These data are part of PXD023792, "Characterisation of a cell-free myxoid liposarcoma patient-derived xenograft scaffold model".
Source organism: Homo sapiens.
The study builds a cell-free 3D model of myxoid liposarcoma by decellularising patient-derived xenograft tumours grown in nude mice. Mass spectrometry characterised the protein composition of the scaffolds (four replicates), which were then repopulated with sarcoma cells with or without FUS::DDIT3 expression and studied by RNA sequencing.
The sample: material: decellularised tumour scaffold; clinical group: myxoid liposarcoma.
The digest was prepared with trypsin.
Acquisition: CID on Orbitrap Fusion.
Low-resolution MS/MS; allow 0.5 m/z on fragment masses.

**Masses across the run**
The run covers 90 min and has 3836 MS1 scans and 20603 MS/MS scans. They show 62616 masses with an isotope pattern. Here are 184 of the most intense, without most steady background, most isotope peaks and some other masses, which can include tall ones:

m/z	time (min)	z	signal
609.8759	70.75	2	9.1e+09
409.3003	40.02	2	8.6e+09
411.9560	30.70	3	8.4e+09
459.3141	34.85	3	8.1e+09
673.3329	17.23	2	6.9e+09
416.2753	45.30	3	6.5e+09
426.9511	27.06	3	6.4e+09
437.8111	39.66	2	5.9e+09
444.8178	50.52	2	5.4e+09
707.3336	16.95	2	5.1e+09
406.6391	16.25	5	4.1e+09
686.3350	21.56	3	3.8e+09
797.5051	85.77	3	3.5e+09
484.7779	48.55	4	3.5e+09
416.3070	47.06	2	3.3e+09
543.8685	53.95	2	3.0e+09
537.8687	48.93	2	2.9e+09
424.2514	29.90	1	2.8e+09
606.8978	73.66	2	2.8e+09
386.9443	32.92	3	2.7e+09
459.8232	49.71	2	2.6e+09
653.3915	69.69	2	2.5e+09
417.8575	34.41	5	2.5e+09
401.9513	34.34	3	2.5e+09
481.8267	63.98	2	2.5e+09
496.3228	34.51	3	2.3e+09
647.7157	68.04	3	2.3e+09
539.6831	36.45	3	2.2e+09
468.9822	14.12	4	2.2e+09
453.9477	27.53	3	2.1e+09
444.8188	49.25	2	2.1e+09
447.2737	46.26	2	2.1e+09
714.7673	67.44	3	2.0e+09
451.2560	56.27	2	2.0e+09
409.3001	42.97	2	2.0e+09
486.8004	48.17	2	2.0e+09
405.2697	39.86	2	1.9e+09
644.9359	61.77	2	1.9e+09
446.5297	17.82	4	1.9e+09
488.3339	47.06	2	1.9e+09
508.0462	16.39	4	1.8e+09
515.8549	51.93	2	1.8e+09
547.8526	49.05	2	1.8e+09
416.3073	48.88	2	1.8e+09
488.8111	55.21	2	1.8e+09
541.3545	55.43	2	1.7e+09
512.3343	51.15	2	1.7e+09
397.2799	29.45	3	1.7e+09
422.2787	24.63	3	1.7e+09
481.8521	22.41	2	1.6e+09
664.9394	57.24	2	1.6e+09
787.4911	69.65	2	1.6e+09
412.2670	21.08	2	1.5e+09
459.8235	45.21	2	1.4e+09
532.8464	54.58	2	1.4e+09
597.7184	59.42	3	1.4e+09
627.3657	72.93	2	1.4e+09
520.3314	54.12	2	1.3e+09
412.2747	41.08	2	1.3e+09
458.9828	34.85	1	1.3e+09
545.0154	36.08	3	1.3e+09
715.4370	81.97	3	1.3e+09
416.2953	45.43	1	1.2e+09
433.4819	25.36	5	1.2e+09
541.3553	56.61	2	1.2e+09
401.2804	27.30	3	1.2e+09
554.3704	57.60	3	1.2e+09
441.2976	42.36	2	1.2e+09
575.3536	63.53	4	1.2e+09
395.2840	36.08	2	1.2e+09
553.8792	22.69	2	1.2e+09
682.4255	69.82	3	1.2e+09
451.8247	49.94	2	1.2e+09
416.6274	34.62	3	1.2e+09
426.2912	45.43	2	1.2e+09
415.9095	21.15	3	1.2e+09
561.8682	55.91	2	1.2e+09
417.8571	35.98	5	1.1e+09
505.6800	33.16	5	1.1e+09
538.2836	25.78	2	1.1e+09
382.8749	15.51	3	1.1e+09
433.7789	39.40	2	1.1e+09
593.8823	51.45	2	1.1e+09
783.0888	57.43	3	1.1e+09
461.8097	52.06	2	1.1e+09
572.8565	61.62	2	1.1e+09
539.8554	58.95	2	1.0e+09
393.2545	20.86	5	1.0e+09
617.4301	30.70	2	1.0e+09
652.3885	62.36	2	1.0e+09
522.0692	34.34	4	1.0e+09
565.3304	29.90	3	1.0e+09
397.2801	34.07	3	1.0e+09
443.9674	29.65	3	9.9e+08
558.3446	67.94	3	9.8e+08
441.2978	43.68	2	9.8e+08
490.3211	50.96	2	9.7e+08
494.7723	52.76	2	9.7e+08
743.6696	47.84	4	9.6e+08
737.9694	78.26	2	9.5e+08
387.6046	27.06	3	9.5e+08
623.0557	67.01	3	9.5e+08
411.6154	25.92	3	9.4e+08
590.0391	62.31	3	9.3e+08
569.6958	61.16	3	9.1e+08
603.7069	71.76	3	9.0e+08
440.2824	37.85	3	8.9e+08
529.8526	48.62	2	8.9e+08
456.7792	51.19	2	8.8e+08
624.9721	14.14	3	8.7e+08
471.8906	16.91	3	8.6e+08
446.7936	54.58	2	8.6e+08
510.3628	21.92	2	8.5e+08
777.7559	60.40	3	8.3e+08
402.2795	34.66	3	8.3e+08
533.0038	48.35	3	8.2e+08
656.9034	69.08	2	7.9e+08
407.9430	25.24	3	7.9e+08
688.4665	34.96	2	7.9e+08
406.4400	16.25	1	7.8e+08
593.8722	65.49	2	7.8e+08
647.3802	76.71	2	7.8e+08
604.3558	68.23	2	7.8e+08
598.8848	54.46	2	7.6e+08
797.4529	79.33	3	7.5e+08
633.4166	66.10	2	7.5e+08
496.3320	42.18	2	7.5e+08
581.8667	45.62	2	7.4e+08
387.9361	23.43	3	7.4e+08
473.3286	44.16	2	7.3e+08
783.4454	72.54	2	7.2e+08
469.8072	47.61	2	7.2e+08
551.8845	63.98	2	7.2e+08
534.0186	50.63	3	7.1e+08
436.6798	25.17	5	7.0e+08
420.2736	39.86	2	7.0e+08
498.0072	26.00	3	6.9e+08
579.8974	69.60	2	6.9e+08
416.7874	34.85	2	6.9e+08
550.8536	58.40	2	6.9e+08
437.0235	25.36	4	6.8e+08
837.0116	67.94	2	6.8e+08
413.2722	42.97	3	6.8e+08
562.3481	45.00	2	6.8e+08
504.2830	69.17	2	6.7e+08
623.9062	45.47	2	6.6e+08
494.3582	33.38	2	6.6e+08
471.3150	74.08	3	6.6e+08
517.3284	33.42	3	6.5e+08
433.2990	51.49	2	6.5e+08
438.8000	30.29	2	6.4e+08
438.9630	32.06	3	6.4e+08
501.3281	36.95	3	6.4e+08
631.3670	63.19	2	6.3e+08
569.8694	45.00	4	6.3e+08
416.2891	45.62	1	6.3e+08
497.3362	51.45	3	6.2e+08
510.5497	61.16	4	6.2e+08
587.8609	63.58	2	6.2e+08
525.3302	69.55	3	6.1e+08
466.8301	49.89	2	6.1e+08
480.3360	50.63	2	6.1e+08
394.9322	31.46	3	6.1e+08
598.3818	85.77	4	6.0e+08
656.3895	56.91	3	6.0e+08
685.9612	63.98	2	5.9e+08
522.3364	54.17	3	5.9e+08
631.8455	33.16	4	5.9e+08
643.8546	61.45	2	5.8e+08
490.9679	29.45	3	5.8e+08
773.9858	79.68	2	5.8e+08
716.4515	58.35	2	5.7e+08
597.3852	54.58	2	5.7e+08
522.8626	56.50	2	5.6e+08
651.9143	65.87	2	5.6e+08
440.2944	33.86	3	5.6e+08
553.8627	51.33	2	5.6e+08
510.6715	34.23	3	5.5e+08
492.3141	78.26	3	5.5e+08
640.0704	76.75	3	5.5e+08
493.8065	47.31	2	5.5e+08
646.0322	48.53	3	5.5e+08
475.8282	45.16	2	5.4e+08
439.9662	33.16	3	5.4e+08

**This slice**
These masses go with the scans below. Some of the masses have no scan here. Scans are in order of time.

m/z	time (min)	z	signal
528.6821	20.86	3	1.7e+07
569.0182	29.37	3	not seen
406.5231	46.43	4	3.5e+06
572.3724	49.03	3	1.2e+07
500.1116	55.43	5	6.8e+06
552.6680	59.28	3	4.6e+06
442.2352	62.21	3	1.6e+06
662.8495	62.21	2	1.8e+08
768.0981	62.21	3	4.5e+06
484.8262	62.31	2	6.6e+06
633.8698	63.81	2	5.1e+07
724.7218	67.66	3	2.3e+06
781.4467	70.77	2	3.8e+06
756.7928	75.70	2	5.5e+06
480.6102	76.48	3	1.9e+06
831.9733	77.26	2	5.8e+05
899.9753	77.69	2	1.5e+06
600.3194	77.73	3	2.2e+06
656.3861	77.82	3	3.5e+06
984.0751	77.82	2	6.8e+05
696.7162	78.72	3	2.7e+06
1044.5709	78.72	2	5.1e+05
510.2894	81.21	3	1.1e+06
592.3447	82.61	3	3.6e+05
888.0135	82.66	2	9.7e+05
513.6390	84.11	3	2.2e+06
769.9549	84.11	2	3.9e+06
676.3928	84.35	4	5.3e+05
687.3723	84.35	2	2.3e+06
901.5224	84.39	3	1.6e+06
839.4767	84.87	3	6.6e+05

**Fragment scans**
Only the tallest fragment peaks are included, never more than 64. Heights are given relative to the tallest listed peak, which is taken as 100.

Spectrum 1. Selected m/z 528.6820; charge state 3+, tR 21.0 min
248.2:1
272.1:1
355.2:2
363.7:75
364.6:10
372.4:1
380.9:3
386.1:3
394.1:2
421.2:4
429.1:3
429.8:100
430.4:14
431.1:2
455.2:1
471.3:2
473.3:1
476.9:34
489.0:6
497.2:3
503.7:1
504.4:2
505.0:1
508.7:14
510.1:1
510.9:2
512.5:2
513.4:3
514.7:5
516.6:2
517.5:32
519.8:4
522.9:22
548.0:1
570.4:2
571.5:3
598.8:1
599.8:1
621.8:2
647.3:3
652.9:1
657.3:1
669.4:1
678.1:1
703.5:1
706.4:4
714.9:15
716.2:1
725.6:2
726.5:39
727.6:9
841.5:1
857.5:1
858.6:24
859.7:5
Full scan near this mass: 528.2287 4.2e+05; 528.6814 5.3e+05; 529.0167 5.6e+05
Proposed sequence: (tmt)-RK(tmt)DPK(tmt)PR
Assignment confidence: 0.90
Close rivals: none
Assigned peaks:
  363.7 y(4)(2+)
  421.2 y(5)(2+)
  429.8 b(3)(2+)
  522.9 parent-H2O(3+)
  725.6 b(2)-H2O
  726.5 y(4)
  727.6 y(4) M+1
  858.6 b(3)
  859.7 b(3) M+1

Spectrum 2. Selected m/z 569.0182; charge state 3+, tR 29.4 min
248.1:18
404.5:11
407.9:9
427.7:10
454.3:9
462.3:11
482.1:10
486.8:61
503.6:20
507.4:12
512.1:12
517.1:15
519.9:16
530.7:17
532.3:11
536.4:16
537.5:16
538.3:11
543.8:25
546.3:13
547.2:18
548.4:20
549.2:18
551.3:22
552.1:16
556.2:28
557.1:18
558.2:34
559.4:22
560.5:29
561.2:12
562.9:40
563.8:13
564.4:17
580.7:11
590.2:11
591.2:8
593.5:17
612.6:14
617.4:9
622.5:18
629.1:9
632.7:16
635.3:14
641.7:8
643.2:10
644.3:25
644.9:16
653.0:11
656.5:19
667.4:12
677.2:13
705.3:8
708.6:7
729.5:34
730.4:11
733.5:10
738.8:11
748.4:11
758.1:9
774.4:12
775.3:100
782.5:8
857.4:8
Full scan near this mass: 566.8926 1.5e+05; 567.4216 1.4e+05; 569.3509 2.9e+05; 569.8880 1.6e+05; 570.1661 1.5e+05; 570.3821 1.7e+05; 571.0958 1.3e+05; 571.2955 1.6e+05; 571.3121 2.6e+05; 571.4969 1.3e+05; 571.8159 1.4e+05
Proposed sequence: unidentified

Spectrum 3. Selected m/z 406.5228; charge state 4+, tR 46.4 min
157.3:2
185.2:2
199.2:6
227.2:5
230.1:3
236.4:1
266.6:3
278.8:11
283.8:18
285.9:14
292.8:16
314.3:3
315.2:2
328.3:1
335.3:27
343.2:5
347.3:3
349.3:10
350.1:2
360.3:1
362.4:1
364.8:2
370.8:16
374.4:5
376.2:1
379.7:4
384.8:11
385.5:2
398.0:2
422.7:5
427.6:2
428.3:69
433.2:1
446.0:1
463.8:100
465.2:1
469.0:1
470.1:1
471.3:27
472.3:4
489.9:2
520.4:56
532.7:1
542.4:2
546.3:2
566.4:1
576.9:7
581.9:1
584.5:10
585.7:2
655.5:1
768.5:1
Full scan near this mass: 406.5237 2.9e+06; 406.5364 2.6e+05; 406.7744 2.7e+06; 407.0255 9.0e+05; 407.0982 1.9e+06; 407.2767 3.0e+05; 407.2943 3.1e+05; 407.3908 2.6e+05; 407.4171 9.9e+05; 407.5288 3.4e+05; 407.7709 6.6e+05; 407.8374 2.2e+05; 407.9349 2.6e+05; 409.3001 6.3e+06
Proposed sequence: IK(tmt)IIAPPERK(tmt)
Assignment confidence: 0.99
Close rivals: none
Assigned peaks:
  285.9 y(5)(3+)
  292.8 b(3)(2+)
  349.3 b(4)(2+)
  379.7 y(4)(2+)
  384.8 b(5)(2+)
  428.3 y(5)(2+)
  463.8 y(6)(2+)
  471.3 b(2)
  472.3 b(2) M+1
  520.4 y(7)(2+)
  546.3 b(8)(2+)
  576.9 y(8)(2+)
  584.5 b(3)

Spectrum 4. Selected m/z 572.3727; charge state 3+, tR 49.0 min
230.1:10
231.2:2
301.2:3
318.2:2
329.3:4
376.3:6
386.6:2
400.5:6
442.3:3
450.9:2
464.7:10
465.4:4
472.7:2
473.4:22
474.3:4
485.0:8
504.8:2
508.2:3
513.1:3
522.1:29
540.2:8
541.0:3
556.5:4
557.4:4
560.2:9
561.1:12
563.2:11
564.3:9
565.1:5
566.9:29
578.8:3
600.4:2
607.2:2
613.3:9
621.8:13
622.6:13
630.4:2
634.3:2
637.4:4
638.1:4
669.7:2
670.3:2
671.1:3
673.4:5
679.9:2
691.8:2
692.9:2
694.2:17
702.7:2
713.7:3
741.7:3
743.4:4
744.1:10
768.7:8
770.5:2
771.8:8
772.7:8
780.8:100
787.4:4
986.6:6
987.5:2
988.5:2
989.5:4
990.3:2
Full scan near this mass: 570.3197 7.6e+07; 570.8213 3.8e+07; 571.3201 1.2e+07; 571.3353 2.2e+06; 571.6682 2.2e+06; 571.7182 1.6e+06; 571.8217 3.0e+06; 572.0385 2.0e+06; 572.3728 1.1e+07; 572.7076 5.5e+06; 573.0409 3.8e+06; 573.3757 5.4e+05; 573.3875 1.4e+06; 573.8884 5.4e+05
Proposed sequence: (tmt)-VIK(tmt)ENLSPK(tmt)
Assignment confidence: 0.99
Close rivals: none
Assigned peaks:
  301.2 a(1)
  329.3 b(1)
  376.3 y(1)
  442.3 b(2)
  464.7 b(4)(2+)
  473.4 y(2)
  474.3 y(2) M+1
  522.1 b(5)(2+)
  560.2 y(3)
  613.3 b(7)-H2O(2+) or b(7)-NH3(2+)
  621.8 b(7)(2+)
  637.4 y(7)(2+)
  673.4 y(4)
  694.2 y(8)(2+)
  787.4 y(5)

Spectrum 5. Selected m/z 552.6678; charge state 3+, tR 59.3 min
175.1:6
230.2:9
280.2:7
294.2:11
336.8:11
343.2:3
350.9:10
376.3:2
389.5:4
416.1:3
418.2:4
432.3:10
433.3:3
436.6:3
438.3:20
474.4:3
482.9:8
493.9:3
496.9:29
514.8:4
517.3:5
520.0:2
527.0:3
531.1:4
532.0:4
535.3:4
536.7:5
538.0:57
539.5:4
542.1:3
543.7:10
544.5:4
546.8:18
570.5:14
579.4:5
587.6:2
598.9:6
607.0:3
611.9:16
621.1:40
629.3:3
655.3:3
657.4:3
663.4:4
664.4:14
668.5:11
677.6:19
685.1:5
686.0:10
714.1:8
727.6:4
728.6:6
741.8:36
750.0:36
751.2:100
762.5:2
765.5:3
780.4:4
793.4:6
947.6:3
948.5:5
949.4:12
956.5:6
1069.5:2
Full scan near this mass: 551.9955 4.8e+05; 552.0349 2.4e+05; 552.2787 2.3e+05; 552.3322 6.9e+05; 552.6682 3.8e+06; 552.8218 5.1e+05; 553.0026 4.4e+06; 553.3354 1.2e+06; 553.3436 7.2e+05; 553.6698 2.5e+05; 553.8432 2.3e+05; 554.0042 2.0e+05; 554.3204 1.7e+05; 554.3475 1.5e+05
Proposed sequence: (tmt)-K(tmt)IYEFTLQR
Assignment confidence: 0.99
Close rivals: none
Assigned peaks:
  175.1 y(1)
  294.2 b(1)(2+)
  350.9 b(2)(2+)
  416.1 y(3)
  432.3 b(3)(2+)
  496.9 b(4)(2+)
  517.3 y(4)
  535.3 y(8)(2+)
  546.8 parent-H2O(3+)
  570.5 b(5)(2+)
  587.6 b(1)
  611.9 b(6)-H2O(2+)
  621.1 b(6)(2+)
  664.4 y(5)
  668.5 b(7)-H2O(2+)
  677.6 b(7)(2+)
  741.8 b(8)(2+)
  793.4 y(6)
  956.5 y(7)
  1069.5 y(8)

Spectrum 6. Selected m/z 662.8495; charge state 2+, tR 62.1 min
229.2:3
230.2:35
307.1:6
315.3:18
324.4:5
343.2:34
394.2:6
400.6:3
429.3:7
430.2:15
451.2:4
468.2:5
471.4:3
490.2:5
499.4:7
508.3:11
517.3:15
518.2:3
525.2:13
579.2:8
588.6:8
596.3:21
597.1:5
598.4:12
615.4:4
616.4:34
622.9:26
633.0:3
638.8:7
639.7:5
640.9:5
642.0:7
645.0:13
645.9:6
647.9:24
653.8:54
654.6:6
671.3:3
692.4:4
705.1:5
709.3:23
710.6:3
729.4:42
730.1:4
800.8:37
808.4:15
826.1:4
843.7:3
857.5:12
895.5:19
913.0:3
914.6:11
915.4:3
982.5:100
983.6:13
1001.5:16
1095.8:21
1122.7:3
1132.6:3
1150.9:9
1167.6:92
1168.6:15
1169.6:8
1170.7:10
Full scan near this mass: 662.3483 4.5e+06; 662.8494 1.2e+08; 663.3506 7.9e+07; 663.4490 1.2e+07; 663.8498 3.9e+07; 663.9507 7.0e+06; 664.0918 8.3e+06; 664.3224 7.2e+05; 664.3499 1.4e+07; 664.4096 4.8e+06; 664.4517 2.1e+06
Proposed sequence: (tmt)-ISSVLAGGSC(mmts)R
Assignment confidence: 0.99
Close rivals: none
Assigned peaks:
  307.1 y(2)-NH3
  315.3 a(1)
  343.2 b(1)
  394.2 y(3)-NH3
  430.2 b(2)
  451.2 y(4)-NH3
  468.2 y(4)
  499.4 b(3)-H2O
  517.3 b(3)
  518.2 b(3) M+1
  525.2 y(5)
  579.2 y(6)-NH3
  596.3 y(6)
  597.1 y(6) M+1
  598.4 b(4)-H2O
  616.4 b(4)
  653.8 parent-H2O(2+)
  692.4 y(7)-NH3
  709.3 y(7)
  729.4 b(5)
  808.4 y(8)
  857.5 b(7)
  895.5 y(9)
  914.6 b(8)
  915.4 b(8) M+1
  982.5 y(10)
  1001.5 b(9)
  1122.7 a(10)
  1132.6 b(10)-H2O

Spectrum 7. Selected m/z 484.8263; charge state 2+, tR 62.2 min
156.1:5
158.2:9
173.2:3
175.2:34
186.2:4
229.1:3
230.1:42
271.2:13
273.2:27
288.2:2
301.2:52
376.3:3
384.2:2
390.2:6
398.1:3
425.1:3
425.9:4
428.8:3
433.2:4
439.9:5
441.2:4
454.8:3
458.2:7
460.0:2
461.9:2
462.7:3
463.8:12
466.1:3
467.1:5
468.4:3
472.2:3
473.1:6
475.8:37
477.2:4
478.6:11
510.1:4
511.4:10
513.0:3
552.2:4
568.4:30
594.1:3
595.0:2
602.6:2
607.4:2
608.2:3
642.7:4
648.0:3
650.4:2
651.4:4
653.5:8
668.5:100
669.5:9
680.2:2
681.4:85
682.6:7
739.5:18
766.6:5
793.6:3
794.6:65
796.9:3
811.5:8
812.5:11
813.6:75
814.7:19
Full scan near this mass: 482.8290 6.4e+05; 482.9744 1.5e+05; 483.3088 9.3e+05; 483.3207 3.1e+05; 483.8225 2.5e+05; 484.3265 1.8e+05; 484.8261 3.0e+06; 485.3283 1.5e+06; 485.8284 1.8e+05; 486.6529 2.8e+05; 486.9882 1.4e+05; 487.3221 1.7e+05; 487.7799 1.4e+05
Proposed sequence: (tmt)-APLGLLR
Assignment confidence: 0.98
Close rivals: none
Assigned peaks:
  175.2 y(1)
  230.1 y(4)(2+)
  271.2 y(2)-NH3
  273.2 a(1)
  288.2 y(2)
  301.2 b(1)
  384.2 y(3)-NH3
  458.2 y(4)
  475.8 parent-H2O(2+)
  511.4 b(3)
  568.4 b(4)
  650.4 y(6)-H2O
  651.4 y(6)-NH3
  653.5 a(5)
  668.5 y(6)
  669.5 y(6) M+1
  681.4 b(5)
  682.6 b(5) M+1
  766.6 a(6)
  794.6 b(6)

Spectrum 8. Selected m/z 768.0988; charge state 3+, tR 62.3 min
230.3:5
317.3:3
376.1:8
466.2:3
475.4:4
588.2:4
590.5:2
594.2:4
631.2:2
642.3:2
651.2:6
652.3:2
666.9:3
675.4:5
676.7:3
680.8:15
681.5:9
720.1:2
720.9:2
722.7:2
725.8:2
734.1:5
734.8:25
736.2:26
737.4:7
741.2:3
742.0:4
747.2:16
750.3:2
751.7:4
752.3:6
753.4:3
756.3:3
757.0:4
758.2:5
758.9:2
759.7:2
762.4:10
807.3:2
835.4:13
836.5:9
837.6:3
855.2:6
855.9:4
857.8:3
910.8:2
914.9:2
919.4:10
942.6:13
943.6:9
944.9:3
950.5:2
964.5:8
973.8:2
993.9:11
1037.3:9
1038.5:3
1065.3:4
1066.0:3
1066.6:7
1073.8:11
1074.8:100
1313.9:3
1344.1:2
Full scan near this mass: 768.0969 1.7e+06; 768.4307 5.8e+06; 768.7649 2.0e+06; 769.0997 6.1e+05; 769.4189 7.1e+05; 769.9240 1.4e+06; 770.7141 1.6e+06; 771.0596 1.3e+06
Proposed sequence: (tmt)-SC(mmts)QGLAPSQGRPGLSLVK(tmt)
Assignment confidence: 0.99
Close rivals: none
Assigned peaks:
  376.1 y(1)
  466.2 b(2)
  475.4 y(2)
  594.2 b(3)
  651.2 b(4)
  652.3 b(4) M+1
  675.4 y(4)
  680.8 b(11)(2+)
  734.8 y(12)(2+)
  762.4 parent-H2O(3+)
  835.4 b(6)
  836.5 b(6) M+1
  857.8 b(15)(2+)
  919.4 y(16)(2+)
  942.6 y(7)
  943.6 y(7) M+1
  993.9 y(17)(2+)

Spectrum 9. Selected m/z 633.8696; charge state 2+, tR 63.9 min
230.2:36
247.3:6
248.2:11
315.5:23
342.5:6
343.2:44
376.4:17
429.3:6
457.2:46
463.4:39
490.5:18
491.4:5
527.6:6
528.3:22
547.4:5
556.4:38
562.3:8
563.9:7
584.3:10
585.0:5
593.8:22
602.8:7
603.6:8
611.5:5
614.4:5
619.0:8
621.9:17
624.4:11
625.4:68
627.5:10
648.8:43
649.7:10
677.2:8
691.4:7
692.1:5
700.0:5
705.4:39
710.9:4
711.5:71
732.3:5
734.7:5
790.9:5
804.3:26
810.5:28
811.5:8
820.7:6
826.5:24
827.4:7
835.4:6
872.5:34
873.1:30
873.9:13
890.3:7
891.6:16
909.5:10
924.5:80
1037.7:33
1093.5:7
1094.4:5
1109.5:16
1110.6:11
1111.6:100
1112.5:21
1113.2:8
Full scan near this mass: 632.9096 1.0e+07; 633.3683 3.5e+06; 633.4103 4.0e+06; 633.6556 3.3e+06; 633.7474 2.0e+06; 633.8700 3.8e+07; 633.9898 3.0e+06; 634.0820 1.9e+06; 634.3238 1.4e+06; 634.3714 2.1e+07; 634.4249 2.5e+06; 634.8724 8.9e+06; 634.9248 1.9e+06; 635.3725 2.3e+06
Proposed sequence: (tmt)-LNVC(mmts)VSK(tmt)
Assignment confidence: 0.99
Close rivals: none
Assigned peaks:
  315.5 a(1)
  343.2 b(1)
  376.4 y(1)
  429.3 a(2)
  457.2 b(2)
  463.4 y(2)
  528.3 a(3)
  556.4 b(3)
  562.3 y(3)
  705.4 b(4)
  711.5 y(4)
  804.3 b(5)
  810.5 y(5)
  811.5 y(5) M+1
  891.6 b(6)
  924.5 y(6)

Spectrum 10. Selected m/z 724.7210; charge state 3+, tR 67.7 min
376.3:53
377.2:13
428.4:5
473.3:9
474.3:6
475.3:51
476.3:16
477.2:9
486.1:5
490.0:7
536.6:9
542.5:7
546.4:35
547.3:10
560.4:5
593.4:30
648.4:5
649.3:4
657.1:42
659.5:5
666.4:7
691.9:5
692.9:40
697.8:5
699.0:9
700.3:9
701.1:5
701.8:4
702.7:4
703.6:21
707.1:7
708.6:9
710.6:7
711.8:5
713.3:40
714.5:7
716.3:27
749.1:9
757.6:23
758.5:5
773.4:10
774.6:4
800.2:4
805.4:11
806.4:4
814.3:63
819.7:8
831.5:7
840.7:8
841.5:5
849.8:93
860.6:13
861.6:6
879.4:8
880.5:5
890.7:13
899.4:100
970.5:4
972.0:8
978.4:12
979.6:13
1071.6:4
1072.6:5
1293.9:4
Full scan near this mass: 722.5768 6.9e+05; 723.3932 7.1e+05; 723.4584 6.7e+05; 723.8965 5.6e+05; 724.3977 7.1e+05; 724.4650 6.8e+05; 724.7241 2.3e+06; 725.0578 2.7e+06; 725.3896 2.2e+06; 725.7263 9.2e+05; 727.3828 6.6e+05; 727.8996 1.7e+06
Proposed sequence: (tmt)-VVC(mmts)SSGAVGNYSGGLAVK(tmt)
Assignment confidence: 0.99
Close rivals: none
Assigned peaks:
  376.3 y(1)
  377.2 y(1) M+1
  428.4 b(2)
  475.3 y(2)
  476.3 y(2) M+1
  546.4 y(3)
  547.3 y(3) M+1
  657.1 b(11)(2+)
  659.5 y(4)
  700.3 b(12)(2+)
  716.3 y(5)
  757.6 b(14)(2+)
  773.4 y(6)
  774.6 y(6) M+1
  814.3 b(15)(2+)
  849.8 b(16)(2+)
  860.6 y(7)
  861.6 y(7) M+1
  879.4 b(7)
  880.5 b(7) M+1
  899.4 b(17)(2+)
  978.4 b(8)
  1293.9 y(11)

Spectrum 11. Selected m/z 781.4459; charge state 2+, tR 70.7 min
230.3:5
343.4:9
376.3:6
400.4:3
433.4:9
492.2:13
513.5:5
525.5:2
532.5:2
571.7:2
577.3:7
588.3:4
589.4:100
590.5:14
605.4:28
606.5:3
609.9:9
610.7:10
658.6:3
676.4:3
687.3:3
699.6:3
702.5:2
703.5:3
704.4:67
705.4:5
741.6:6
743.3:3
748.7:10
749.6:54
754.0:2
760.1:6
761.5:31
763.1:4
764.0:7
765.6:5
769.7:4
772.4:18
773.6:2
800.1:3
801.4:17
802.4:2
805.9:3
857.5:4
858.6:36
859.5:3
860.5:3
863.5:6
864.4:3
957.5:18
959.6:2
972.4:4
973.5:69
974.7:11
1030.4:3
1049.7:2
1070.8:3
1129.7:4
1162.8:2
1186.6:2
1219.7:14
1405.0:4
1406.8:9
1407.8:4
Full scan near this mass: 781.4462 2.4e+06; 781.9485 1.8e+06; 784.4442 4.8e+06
Proposed sequence: (tmt)-IC(mmts)IVGPN(deam)GVGK(tmt)
Assignment confidence: 0.55
Close rivals: none
Assigned peaks:
  343.4 b(1)
  376.3 y(1)
  433.4 y(2)
  492.2 b(2)
  532.5 y(3)
  577.3 a(3)
  588.3 b(3)-NH3
  589.4 y(4)
  590.5 y(4) M+1
  605.4 b(3)
  606.5 b(3) M+1
  610.7 y(10)(2+)
  676.4 a(4)
  704.4 y(5) or b(4)
  761.5 b(5)
  772.4 parent-H2O(2+)
  801.4 y(6)
  802.4 y(6) M+1
  858.6 y(7)
  859.5 y(7) M+1
  957.5 y(8)
  973.5 b(7)
  974.7 b(7) M+1
  1030.4 b(8)
  1129.7 b(9)
  1186.6 b(10)
  1219.7 y(10)

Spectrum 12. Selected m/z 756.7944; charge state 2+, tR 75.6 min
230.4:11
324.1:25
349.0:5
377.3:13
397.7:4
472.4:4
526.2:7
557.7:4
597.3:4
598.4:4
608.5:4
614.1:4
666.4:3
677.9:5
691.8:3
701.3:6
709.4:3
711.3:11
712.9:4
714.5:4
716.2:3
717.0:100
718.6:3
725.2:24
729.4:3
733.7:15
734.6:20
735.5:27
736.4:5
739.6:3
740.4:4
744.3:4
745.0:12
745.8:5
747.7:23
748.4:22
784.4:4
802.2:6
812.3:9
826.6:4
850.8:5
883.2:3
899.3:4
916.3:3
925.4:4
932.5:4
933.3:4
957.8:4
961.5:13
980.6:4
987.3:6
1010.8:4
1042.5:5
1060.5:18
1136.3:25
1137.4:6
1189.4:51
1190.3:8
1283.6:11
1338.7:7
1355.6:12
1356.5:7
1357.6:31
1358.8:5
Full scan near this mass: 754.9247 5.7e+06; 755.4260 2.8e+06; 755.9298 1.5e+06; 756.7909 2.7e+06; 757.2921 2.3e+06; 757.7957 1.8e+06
Proposed sequence: (tmt)-FC(mmts)ANTC(mmts)VEC(mmts)R
Assignment confidence: 0.99
Close rivals: none
Assigned peaks:
  324.1 y(2)
  377.3 b(1)
  526.2 b(2)
  597.3 b(3)
  701.3 y(5)
  711.3 b(4)
  747.7 parent-H2O(2+)
  802.2 y(6)
  812.3 b(5)
  899.3 y(7)-NH3
  916.3 y(7)
  961.5 b(6)
  987.3 y(8)
  1042.5 b(7)-H2O
  1060.5 b(7)
  1136.3 y(9)
  1137.4 y(9) M+1
  1189.4 b(8)
  1190.3 b(8) M+1

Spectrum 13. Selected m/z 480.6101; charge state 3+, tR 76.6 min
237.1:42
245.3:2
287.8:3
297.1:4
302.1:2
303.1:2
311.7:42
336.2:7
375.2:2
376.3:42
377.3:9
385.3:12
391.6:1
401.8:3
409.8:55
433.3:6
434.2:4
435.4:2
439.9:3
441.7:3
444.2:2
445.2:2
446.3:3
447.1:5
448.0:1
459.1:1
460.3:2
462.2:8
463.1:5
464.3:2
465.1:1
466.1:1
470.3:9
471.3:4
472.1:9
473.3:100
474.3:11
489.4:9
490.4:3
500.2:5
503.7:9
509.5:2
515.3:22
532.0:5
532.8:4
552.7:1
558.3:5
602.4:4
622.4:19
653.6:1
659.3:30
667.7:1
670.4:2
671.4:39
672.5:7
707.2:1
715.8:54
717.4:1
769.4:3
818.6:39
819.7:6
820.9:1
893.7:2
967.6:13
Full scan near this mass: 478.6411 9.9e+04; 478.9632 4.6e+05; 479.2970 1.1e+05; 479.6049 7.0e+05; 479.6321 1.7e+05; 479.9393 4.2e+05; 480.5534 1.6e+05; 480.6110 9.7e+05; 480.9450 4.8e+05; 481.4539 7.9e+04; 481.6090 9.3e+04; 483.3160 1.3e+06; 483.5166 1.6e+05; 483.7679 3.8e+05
Proposed sequence: (tmt)-QSLLFC(mmts)PK(tmt)
Assignment confidence: 0.99
Close rivals: none
Assigned peaks:
  237.1 y(2)(2+)
  311.7 y(3)(2+)
  336.2 b(4)(2+)
  376.3 y(1)
  377.3 y(1) M+1
  385.3 y(4)(2+)
  409.8 b(5)(2+)
  441.7 y(5)(2+)
  445.2 b(2)
  473.3 y(2)
  474.3 y(2) M+1
  558.3 b(3)
  622.4 y(3)
  671.4 b(4)
  672.5 b(4) M+1
  769.4 y(4)
  818.6 b(5)
  819.7 b(5) M+1
  967.6 b(6)

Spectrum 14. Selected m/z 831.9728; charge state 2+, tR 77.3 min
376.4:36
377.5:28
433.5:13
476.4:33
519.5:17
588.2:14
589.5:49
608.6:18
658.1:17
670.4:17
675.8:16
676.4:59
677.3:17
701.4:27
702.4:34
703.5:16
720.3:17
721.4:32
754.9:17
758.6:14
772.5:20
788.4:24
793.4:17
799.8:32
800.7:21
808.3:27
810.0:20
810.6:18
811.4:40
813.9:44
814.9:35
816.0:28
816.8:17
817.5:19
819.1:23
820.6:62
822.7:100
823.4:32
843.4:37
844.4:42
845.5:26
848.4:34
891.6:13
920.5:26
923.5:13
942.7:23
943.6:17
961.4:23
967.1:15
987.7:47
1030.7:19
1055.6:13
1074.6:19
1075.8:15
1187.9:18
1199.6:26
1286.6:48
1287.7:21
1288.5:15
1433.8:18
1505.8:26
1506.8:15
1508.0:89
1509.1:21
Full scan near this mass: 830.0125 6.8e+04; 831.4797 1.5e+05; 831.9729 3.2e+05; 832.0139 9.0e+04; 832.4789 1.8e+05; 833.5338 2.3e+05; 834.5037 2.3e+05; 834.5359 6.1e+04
Proposed sequence: (tmt)-FSGSLVAALSATGPR
Assignment confidence: 0.99
Close rivals: none
Assigned peaks:
  519.5 y(11)-H2O(2+)
  588.2 y(6)
  701.4 y(7)
  721.4 b(5)
  772.5 y(8)
  820.6 b(6)
  822.7 parent-H2O(2+)
  843.4 y(9)
  891.6 b(7)
  1055.6 y(11)
  1199.6 y(13)
  1286.6 y(14)
  1287.7 y(14) M+1

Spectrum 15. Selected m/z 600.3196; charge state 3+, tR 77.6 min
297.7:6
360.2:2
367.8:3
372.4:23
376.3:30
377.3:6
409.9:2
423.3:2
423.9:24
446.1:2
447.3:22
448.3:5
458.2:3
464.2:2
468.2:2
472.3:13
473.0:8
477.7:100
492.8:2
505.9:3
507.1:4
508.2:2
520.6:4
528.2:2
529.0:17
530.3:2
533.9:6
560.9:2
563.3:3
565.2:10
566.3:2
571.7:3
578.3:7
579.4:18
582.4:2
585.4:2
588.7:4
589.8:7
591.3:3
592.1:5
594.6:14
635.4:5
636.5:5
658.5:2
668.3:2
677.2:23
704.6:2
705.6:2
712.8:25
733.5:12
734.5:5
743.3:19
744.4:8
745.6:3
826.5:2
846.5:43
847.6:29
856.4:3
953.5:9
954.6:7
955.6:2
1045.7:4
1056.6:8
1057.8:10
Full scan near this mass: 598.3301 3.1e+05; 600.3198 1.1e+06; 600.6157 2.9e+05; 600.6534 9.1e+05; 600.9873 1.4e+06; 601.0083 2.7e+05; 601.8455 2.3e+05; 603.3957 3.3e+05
Proposed sequence: (tmt)-QGFGNLPIC(mmts)M(ox)AK(tmt)
Assignment confidence: 0.99
Close rivals: none
Assigned peaks:
  297.7 y(3)(2+)
  372.4 y(4)(2+)
  376.3 y(1)
  377.3 y(1) M+1
  423.9 b(6)(2+)
  447.3 y(2)
  448.3 y(2) M+1
  472.3 b(7)(2+)
  477.7 y(6)(2+)
  529.0 b(8)(2+)
  533.9 y(7)(2+)
  677.2 b(10)(2+)
  733.5 b(5)
  734.5 b(5) M+1
  743.3 y(4)
  744.4 y(4) M+1
  846.5 b(6)
  847.6 b(6) M+1
  856.4 y(5)
  953.5 y(6)
  1056.6 b(8)

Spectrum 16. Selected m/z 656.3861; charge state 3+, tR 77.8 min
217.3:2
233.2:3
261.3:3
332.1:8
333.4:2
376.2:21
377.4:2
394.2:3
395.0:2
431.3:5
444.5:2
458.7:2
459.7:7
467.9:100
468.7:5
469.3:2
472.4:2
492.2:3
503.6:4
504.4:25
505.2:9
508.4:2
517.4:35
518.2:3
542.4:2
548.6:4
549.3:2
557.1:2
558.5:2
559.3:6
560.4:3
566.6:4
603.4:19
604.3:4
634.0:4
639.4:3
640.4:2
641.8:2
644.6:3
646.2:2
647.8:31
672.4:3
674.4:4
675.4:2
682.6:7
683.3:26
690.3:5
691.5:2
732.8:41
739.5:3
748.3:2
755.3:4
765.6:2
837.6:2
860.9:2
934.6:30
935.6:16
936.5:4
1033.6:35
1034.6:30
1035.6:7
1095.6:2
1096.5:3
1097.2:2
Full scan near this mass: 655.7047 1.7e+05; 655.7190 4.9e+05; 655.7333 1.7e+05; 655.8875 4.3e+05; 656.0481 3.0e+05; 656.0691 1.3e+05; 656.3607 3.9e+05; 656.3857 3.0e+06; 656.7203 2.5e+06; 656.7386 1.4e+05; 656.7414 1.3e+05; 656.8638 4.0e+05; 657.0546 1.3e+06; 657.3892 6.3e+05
Proposed sequence: (tmt)-YVPTPFVPYAVQK(tmt)
Assignment confidence: 0.99
Close rivals: none
Assigned peaks:
  376.2 y(1)
  467.9 b(6)(2+) or y(6)(2+)
  504.4 y(2)
  505.2 y(2) M+1
  517.4 y(7)(2+) or b(7)(2+)
  603.4 y(3)
  604.3 y(3) M+1
  639.4 y(9)(2+)
  647.8 b(9)(2+)
  672.4 b(4)-H2O
  683.3 b(10)(2+)
  690.3 b(4)
  691.5 b(4) M+1
  732.8 b(11)(2+)
  837.6 y(5)
  934.6 y(6) or b(6)
  1033.6 y(7) or b(7)

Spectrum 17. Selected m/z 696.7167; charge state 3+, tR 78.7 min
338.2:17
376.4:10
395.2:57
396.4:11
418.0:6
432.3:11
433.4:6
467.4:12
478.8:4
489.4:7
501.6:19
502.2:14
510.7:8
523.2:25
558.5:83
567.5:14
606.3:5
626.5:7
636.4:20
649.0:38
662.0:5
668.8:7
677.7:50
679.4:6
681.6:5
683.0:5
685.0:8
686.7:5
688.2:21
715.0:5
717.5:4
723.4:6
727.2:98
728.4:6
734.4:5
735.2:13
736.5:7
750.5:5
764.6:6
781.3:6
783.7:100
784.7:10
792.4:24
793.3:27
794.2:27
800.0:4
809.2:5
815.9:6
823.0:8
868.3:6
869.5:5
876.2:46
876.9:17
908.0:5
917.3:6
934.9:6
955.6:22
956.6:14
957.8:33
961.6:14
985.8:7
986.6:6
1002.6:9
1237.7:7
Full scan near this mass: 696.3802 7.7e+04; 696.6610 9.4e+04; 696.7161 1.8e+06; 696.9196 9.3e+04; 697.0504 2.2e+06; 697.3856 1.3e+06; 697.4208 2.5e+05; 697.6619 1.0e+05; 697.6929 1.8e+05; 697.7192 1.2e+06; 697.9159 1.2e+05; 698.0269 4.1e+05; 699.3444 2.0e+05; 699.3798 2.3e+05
Proposed sequence: (tmt)-AATPYTVSIYGVIQGYR
Assignment confidence: 0.90
Close rivals: none
Assigned peaks:
  338.2 y(2)
  395.2 y(3)
  467.4 b(7)(2+)
  502.2 b(8)-H2O(2+) or b(8)-NH3(2+)
  510.7 b(8)(2+)
  523.2 y(4)
  558.5 b(9)-H2O(2+)
  567.5 b(9)(2+)
  636.4 y(5)
  649.0 b(10)(2+)
  677.7 b(11)(2+)
  727.2 b(12)(2+)
  783.7 b(13)(2+)
  792.4 y(7)
  876.2 b(15)(2+)
  955.6 y(8)
  956.6 y(8) M+1
  957.8 b(16)(2+)

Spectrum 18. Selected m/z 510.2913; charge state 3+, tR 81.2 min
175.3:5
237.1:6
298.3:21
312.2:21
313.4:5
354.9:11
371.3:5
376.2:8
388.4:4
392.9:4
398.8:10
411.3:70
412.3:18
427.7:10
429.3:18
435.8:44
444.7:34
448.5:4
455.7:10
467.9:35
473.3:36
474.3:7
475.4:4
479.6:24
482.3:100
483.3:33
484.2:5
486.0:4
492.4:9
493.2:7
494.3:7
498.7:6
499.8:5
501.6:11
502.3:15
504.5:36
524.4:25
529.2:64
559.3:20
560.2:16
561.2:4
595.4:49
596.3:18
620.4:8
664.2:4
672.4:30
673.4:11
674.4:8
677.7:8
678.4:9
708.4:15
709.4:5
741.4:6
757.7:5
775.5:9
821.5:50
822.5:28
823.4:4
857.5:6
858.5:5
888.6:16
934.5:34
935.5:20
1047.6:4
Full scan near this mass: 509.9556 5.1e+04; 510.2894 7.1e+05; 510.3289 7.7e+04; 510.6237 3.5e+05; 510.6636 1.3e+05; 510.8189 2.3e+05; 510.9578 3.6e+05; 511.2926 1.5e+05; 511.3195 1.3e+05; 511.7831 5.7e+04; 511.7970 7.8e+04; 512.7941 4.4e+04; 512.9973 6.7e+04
Proposed sequence: (tmt)-VTELC(mmts)LLAVHR
Assignment confidence: 0.99
Close rivals: none
Assigned peaks:
  298.3 y(5)(2+)
  312.2 y(2)
  354.9 y(6)(2+)
  411.3 y(3)
  429.3 y(7)(2+)
  467.9 b(6)(2+)
  482.3 y(4)
  483.3 y(4) M+1
  486.0 y(8)(2+)
  504.5 parent-H2O(3+)
  524.4 b(7)(2+)
  559.3 b(3)
  595.4 y(5)
  596.3 y(5) M+1
  672.4 b(4)
  673.4 b(4) M+1
  678.4 b(10)(2+)
  708.4 y(6)
  709.4 y(6) M+1
  821.5 b(5)
  822.5 b(5) M+1
  857.5 y(7)
  934.5 b(6)
  935.5 b(6) M+1
  1047.6 b(7)

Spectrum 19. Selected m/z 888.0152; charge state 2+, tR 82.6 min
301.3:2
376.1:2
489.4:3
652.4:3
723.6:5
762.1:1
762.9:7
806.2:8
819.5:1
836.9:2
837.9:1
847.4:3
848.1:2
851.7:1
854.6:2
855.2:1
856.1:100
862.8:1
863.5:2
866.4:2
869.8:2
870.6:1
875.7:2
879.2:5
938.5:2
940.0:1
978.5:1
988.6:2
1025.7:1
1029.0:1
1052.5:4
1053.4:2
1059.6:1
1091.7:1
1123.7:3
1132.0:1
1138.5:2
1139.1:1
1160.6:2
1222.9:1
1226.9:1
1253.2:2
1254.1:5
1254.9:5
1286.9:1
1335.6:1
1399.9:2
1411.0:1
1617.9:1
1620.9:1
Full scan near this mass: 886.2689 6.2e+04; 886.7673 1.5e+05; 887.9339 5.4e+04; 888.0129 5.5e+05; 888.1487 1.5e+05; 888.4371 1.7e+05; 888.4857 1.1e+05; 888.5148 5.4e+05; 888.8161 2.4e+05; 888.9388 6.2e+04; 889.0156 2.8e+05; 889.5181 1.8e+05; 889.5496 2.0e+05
Proposed sequence: (tmt)-ATM(ox)YNLLAYIK(tmt)
Assignment confidence: 0.90
Close rivals: none
Assigned peaks:
  301.3 b(1)
  489.4 y(2)
  652.4 y(3)
  723.6 y(4)
  879.2 parent-H2O(2+)
  1052.5 b(7)
  1053.4 b(7) M+1
  1123.7 b(8)
  1399.9 b(10)

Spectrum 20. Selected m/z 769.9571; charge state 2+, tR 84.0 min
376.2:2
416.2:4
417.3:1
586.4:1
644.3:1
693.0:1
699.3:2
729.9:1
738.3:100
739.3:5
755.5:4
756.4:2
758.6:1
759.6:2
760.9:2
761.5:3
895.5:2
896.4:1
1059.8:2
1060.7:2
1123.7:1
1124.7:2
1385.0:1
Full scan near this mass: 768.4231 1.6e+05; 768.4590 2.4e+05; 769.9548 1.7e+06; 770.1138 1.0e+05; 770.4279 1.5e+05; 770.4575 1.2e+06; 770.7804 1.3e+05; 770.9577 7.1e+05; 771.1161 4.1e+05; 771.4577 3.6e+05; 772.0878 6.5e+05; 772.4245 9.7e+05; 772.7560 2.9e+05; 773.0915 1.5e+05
Proposed sequence: (tmt)-ADGLLGM(ox)FLK(tmt)
Assignment confidence: 0.98
Close rivals: none
Assigned peaks:
  376.2 y(1)
  416.2 b(2)
  417.3 b(2) M+1
  738.3 b(6)-H2O
  739.3 b(6)-H2O M+1

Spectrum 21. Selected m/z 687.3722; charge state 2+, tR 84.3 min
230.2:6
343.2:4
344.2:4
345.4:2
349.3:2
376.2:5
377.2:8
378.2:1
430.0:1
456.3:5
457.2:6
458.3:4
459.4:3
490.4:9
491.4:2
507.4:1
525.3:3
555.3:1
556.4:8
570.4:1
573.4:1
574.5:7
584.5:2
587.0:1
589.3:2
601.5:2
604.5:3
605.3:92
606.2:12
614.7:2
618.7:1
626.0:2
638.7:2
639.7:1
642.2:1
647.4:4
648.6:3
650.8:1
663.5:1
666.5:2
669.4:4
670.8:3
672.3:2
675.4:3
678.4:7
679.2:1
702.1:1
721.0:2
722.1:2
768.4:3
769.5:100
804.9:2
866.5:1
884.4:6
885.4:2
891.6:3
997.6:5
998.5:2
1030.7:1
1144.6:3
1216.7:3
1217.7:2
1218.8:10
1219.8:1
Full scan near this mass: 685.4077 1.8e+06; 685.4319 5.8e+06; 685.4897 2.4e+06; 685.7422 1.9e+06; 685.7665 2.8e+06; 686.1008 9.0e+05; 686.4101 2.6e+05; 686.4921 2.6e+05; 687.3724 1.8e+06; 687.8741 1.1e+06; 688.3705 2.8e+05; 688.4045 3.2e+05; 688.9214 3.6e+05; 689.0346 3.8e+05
Proposed sequence: (tmt)-FIDPFC(mmts)K(tmt)
Assignment confidence: 0.99
Close rivals: none
Assigned peaks:
  376.2 y(1)
  377.2 b(1)
  378.2 b(1) M+1
  490.4 b(2)
  491.4 b(2) M+1
  525.3 y(2)
  605.3 b(3)
  606.2 b(3) M+1
  672.3 y(3)
  678.4 parent-H2O(2+)
  769.5 y(4)
  884.4 y(5)
  885.4 y(5) M+1
  997.6 y(6)
  998.5 b(6)

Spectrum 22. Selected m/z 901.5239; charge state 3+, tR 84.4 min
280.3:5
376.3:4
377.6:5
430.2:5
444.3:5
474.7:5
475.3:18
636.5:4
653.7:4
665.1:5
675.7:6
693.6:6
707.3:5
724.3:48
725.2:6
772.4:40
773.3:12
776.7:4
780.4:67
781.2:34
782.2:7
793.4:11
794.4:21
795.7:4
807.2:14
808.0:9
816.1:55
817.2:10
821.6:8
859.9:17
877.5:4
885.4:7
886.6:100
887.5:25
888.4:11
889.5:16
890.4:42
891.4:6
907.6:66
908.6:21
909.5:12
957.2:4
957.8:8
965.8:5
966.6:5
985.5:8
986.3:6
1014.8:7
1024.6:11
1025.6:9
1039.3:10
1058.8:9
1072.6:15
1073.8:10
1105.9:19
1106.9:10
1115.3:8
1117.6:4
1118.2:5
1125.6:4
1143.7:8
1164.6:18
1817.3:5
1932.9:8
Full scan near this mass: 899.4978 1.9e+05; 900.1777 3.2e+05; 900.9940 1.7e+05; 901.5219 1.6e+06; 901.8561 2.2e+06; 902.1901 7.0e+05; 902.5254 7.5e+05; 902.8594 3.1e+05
Proposed sequence: (tmt)-QSTFTLPLSNQLASVNPSLVK(tmt)
Assignment confidence: 0.99
Close rivals: none
Assigned peaks:
  376.3 y(1)
  444.3 y(6)(2+)
  475.3 y(2)
  724.3 b(11)(2+)
  772.4 y(5)
  773.3 y(5) M+1
  780.4 b(12)(2+)
  793.4 y(13)(2+)
  794.4 b(5)
  807.2 b(13)-H2O(2+)
  816.1 b(13)(2+)
  859.9 b(14)(2+)
  886.6 y(6)
  887.5 y(6) M+1
  889.5 b(6)-H2O or y(15)-H2O(2+)
  890.4 b(6)-NH3
  891.4 b(6)-NH3 M+1
  907.6 b(6)
  908.6 b(6) M+1
  957.2 b(16)-H2O(2+)
  985.5 y(7)
  1014.8 b(17)(2+)
  1072.6 y(8)
  1073.8 y(8) M+1
  1117.6 b(8)
  1125.6 y(9)-H2O
  1143.7 y(9)

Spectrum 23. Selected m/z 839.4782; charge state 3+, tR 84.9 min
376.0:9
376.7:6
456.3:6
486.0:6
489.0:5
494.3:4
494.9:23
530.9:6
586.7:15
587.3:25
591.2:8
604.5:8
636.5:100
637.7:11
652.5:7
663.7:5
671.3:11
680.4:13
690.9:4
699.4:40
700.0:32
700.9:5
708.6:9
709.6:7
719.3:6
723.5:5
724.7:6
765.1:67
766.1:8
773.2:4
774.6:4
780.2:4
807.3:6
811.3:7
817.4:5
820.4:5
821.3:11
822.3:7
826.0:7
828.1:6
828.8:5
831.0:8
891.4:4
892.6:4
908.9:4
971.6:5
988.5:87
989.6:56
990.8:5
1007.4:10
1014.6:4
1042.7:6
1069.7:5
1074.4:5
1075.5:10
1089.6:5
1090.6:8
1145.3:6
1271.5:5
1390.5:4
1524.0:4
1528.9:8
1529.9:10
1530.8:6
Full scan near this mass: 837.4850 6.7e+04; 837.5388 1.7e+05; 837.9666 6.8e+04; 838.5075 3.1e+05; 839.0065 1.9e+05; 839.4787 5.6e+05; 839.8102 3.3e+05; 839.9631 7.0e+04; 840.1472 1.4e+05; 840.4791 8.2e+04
Proposed sequence: (tmt)-VQLNLM(ox)DLVSGIPATQSQK(tmt)
Assignment confidence: 0.90
Close rivals: none
Assigned peaks:
  376.0 y(1)
  494.9 y(7)(2+)
  586.7 b(8)(2+)
  591.2 y(3)
  636.5 b(9)(2+)
  671.3 b(10)-H2O(2+) or b(10)-NH3(2+)
  680.4 b(10)(2+)
  699.4 b(11)-H2O(2+)
  708.6 b(11)(2+)
  719.3 y(4)
  765.1 b(12)(2+)
  820.4 y(5)
  891.4 y(6)
  988.5 y(7)
  989.6 y(7) M+1
  1007.4 b(17)(2+)
  1271.5 b(9)
  1528.9 b(12)

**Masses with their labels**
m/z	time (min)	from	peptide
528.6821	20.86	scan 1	(tmt)-RK(tmt)DPK(tmt)PR
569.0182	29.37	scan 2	unassigned
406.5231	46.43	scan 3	IK(tmt)IIAPPERK(tmt)
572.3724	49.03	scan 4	(tmt)-VIK(tmt)ENLSPK(tmt)
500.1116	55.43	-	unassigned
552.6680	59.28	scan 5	(tmt)-K(tmt)IYEFTLQR
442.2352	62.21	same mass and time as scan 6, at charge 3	(tmt)-ISSVLAGGSC(mmts)R
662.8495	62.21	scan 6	(tmt)-ISSVLAGGSC(mmts)R
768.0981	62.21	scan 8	(tmt)-SC(mmts)QGLAPSQGRPGLSLVK(tmt)
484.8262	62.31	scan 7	(tmt)-APLGLLR
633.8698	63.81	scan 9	(tmt)-LNVC(mmts)VSK(tmt)
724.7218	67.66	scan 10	(tmt)-VVC(mmts)SSGAVGNYSGGLAVK(tmt)
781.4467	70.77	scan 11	(tmt)-IC(mmts)IVGPN(deam)GVGK(tmt) (uncertain)
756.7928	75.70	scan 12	(tmt)-FC(mmts)ANTC(mmts)VEC(mmts)R
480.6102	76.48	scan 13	(tmt)-QSLLFC(mmts)PK(tmt)
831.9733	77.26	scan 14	(tmt)-FSGSLVAALSATGPR
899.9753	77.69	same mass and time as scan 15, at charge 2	(tmt)-QGFGNLPIC(mmts)M(ox)AK(tmt)
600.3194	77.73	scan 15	(tmt)-QGFGNLPIC(mmts)M(ox)AK(tmt)
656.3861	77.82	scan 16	(tmt)-YVPTPFVPYAVQK(tmt)
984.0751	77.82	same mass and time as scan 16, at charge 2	(tmt)-YVPTPFVPYAVQK(tmt)
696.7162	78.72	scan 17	(tmt)-AATPYTVSIYGVIQGYR
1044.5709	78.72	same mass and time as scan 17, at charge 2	(tmt)-AATPYTVSIYGVIQGYR
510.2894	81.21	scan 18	(tmt)-VTELC(mmts)LLAVHR
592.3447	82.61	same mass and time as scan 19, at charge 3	(tmt)-ATM(ox)YNLLAYIK(tmt)
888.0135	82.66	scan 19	(tmt)-ATM(ox)YNLLAYIK(tmt)
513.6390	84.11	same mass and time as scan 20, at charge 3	(tmt)-ADGLLGM(ox)FLK(tmt)
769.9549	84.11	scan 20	(tmt)-ADGLLGM(ox)FLK(tmt)
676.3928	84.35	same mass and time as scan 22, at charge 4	(tmt)-QSTFTLPLSNQLASVNPSLVK(tmt)
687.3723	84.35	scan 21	(tmt)-FIDPFC(mmts)K(tmt)
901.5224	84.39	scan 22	(tmt)-QSTFTLPLSNQLASVNPSLVK(tmt)
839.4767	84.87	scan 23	(tmt)-VQLNLM(ox)DLVSGIPATQSQK(tmt)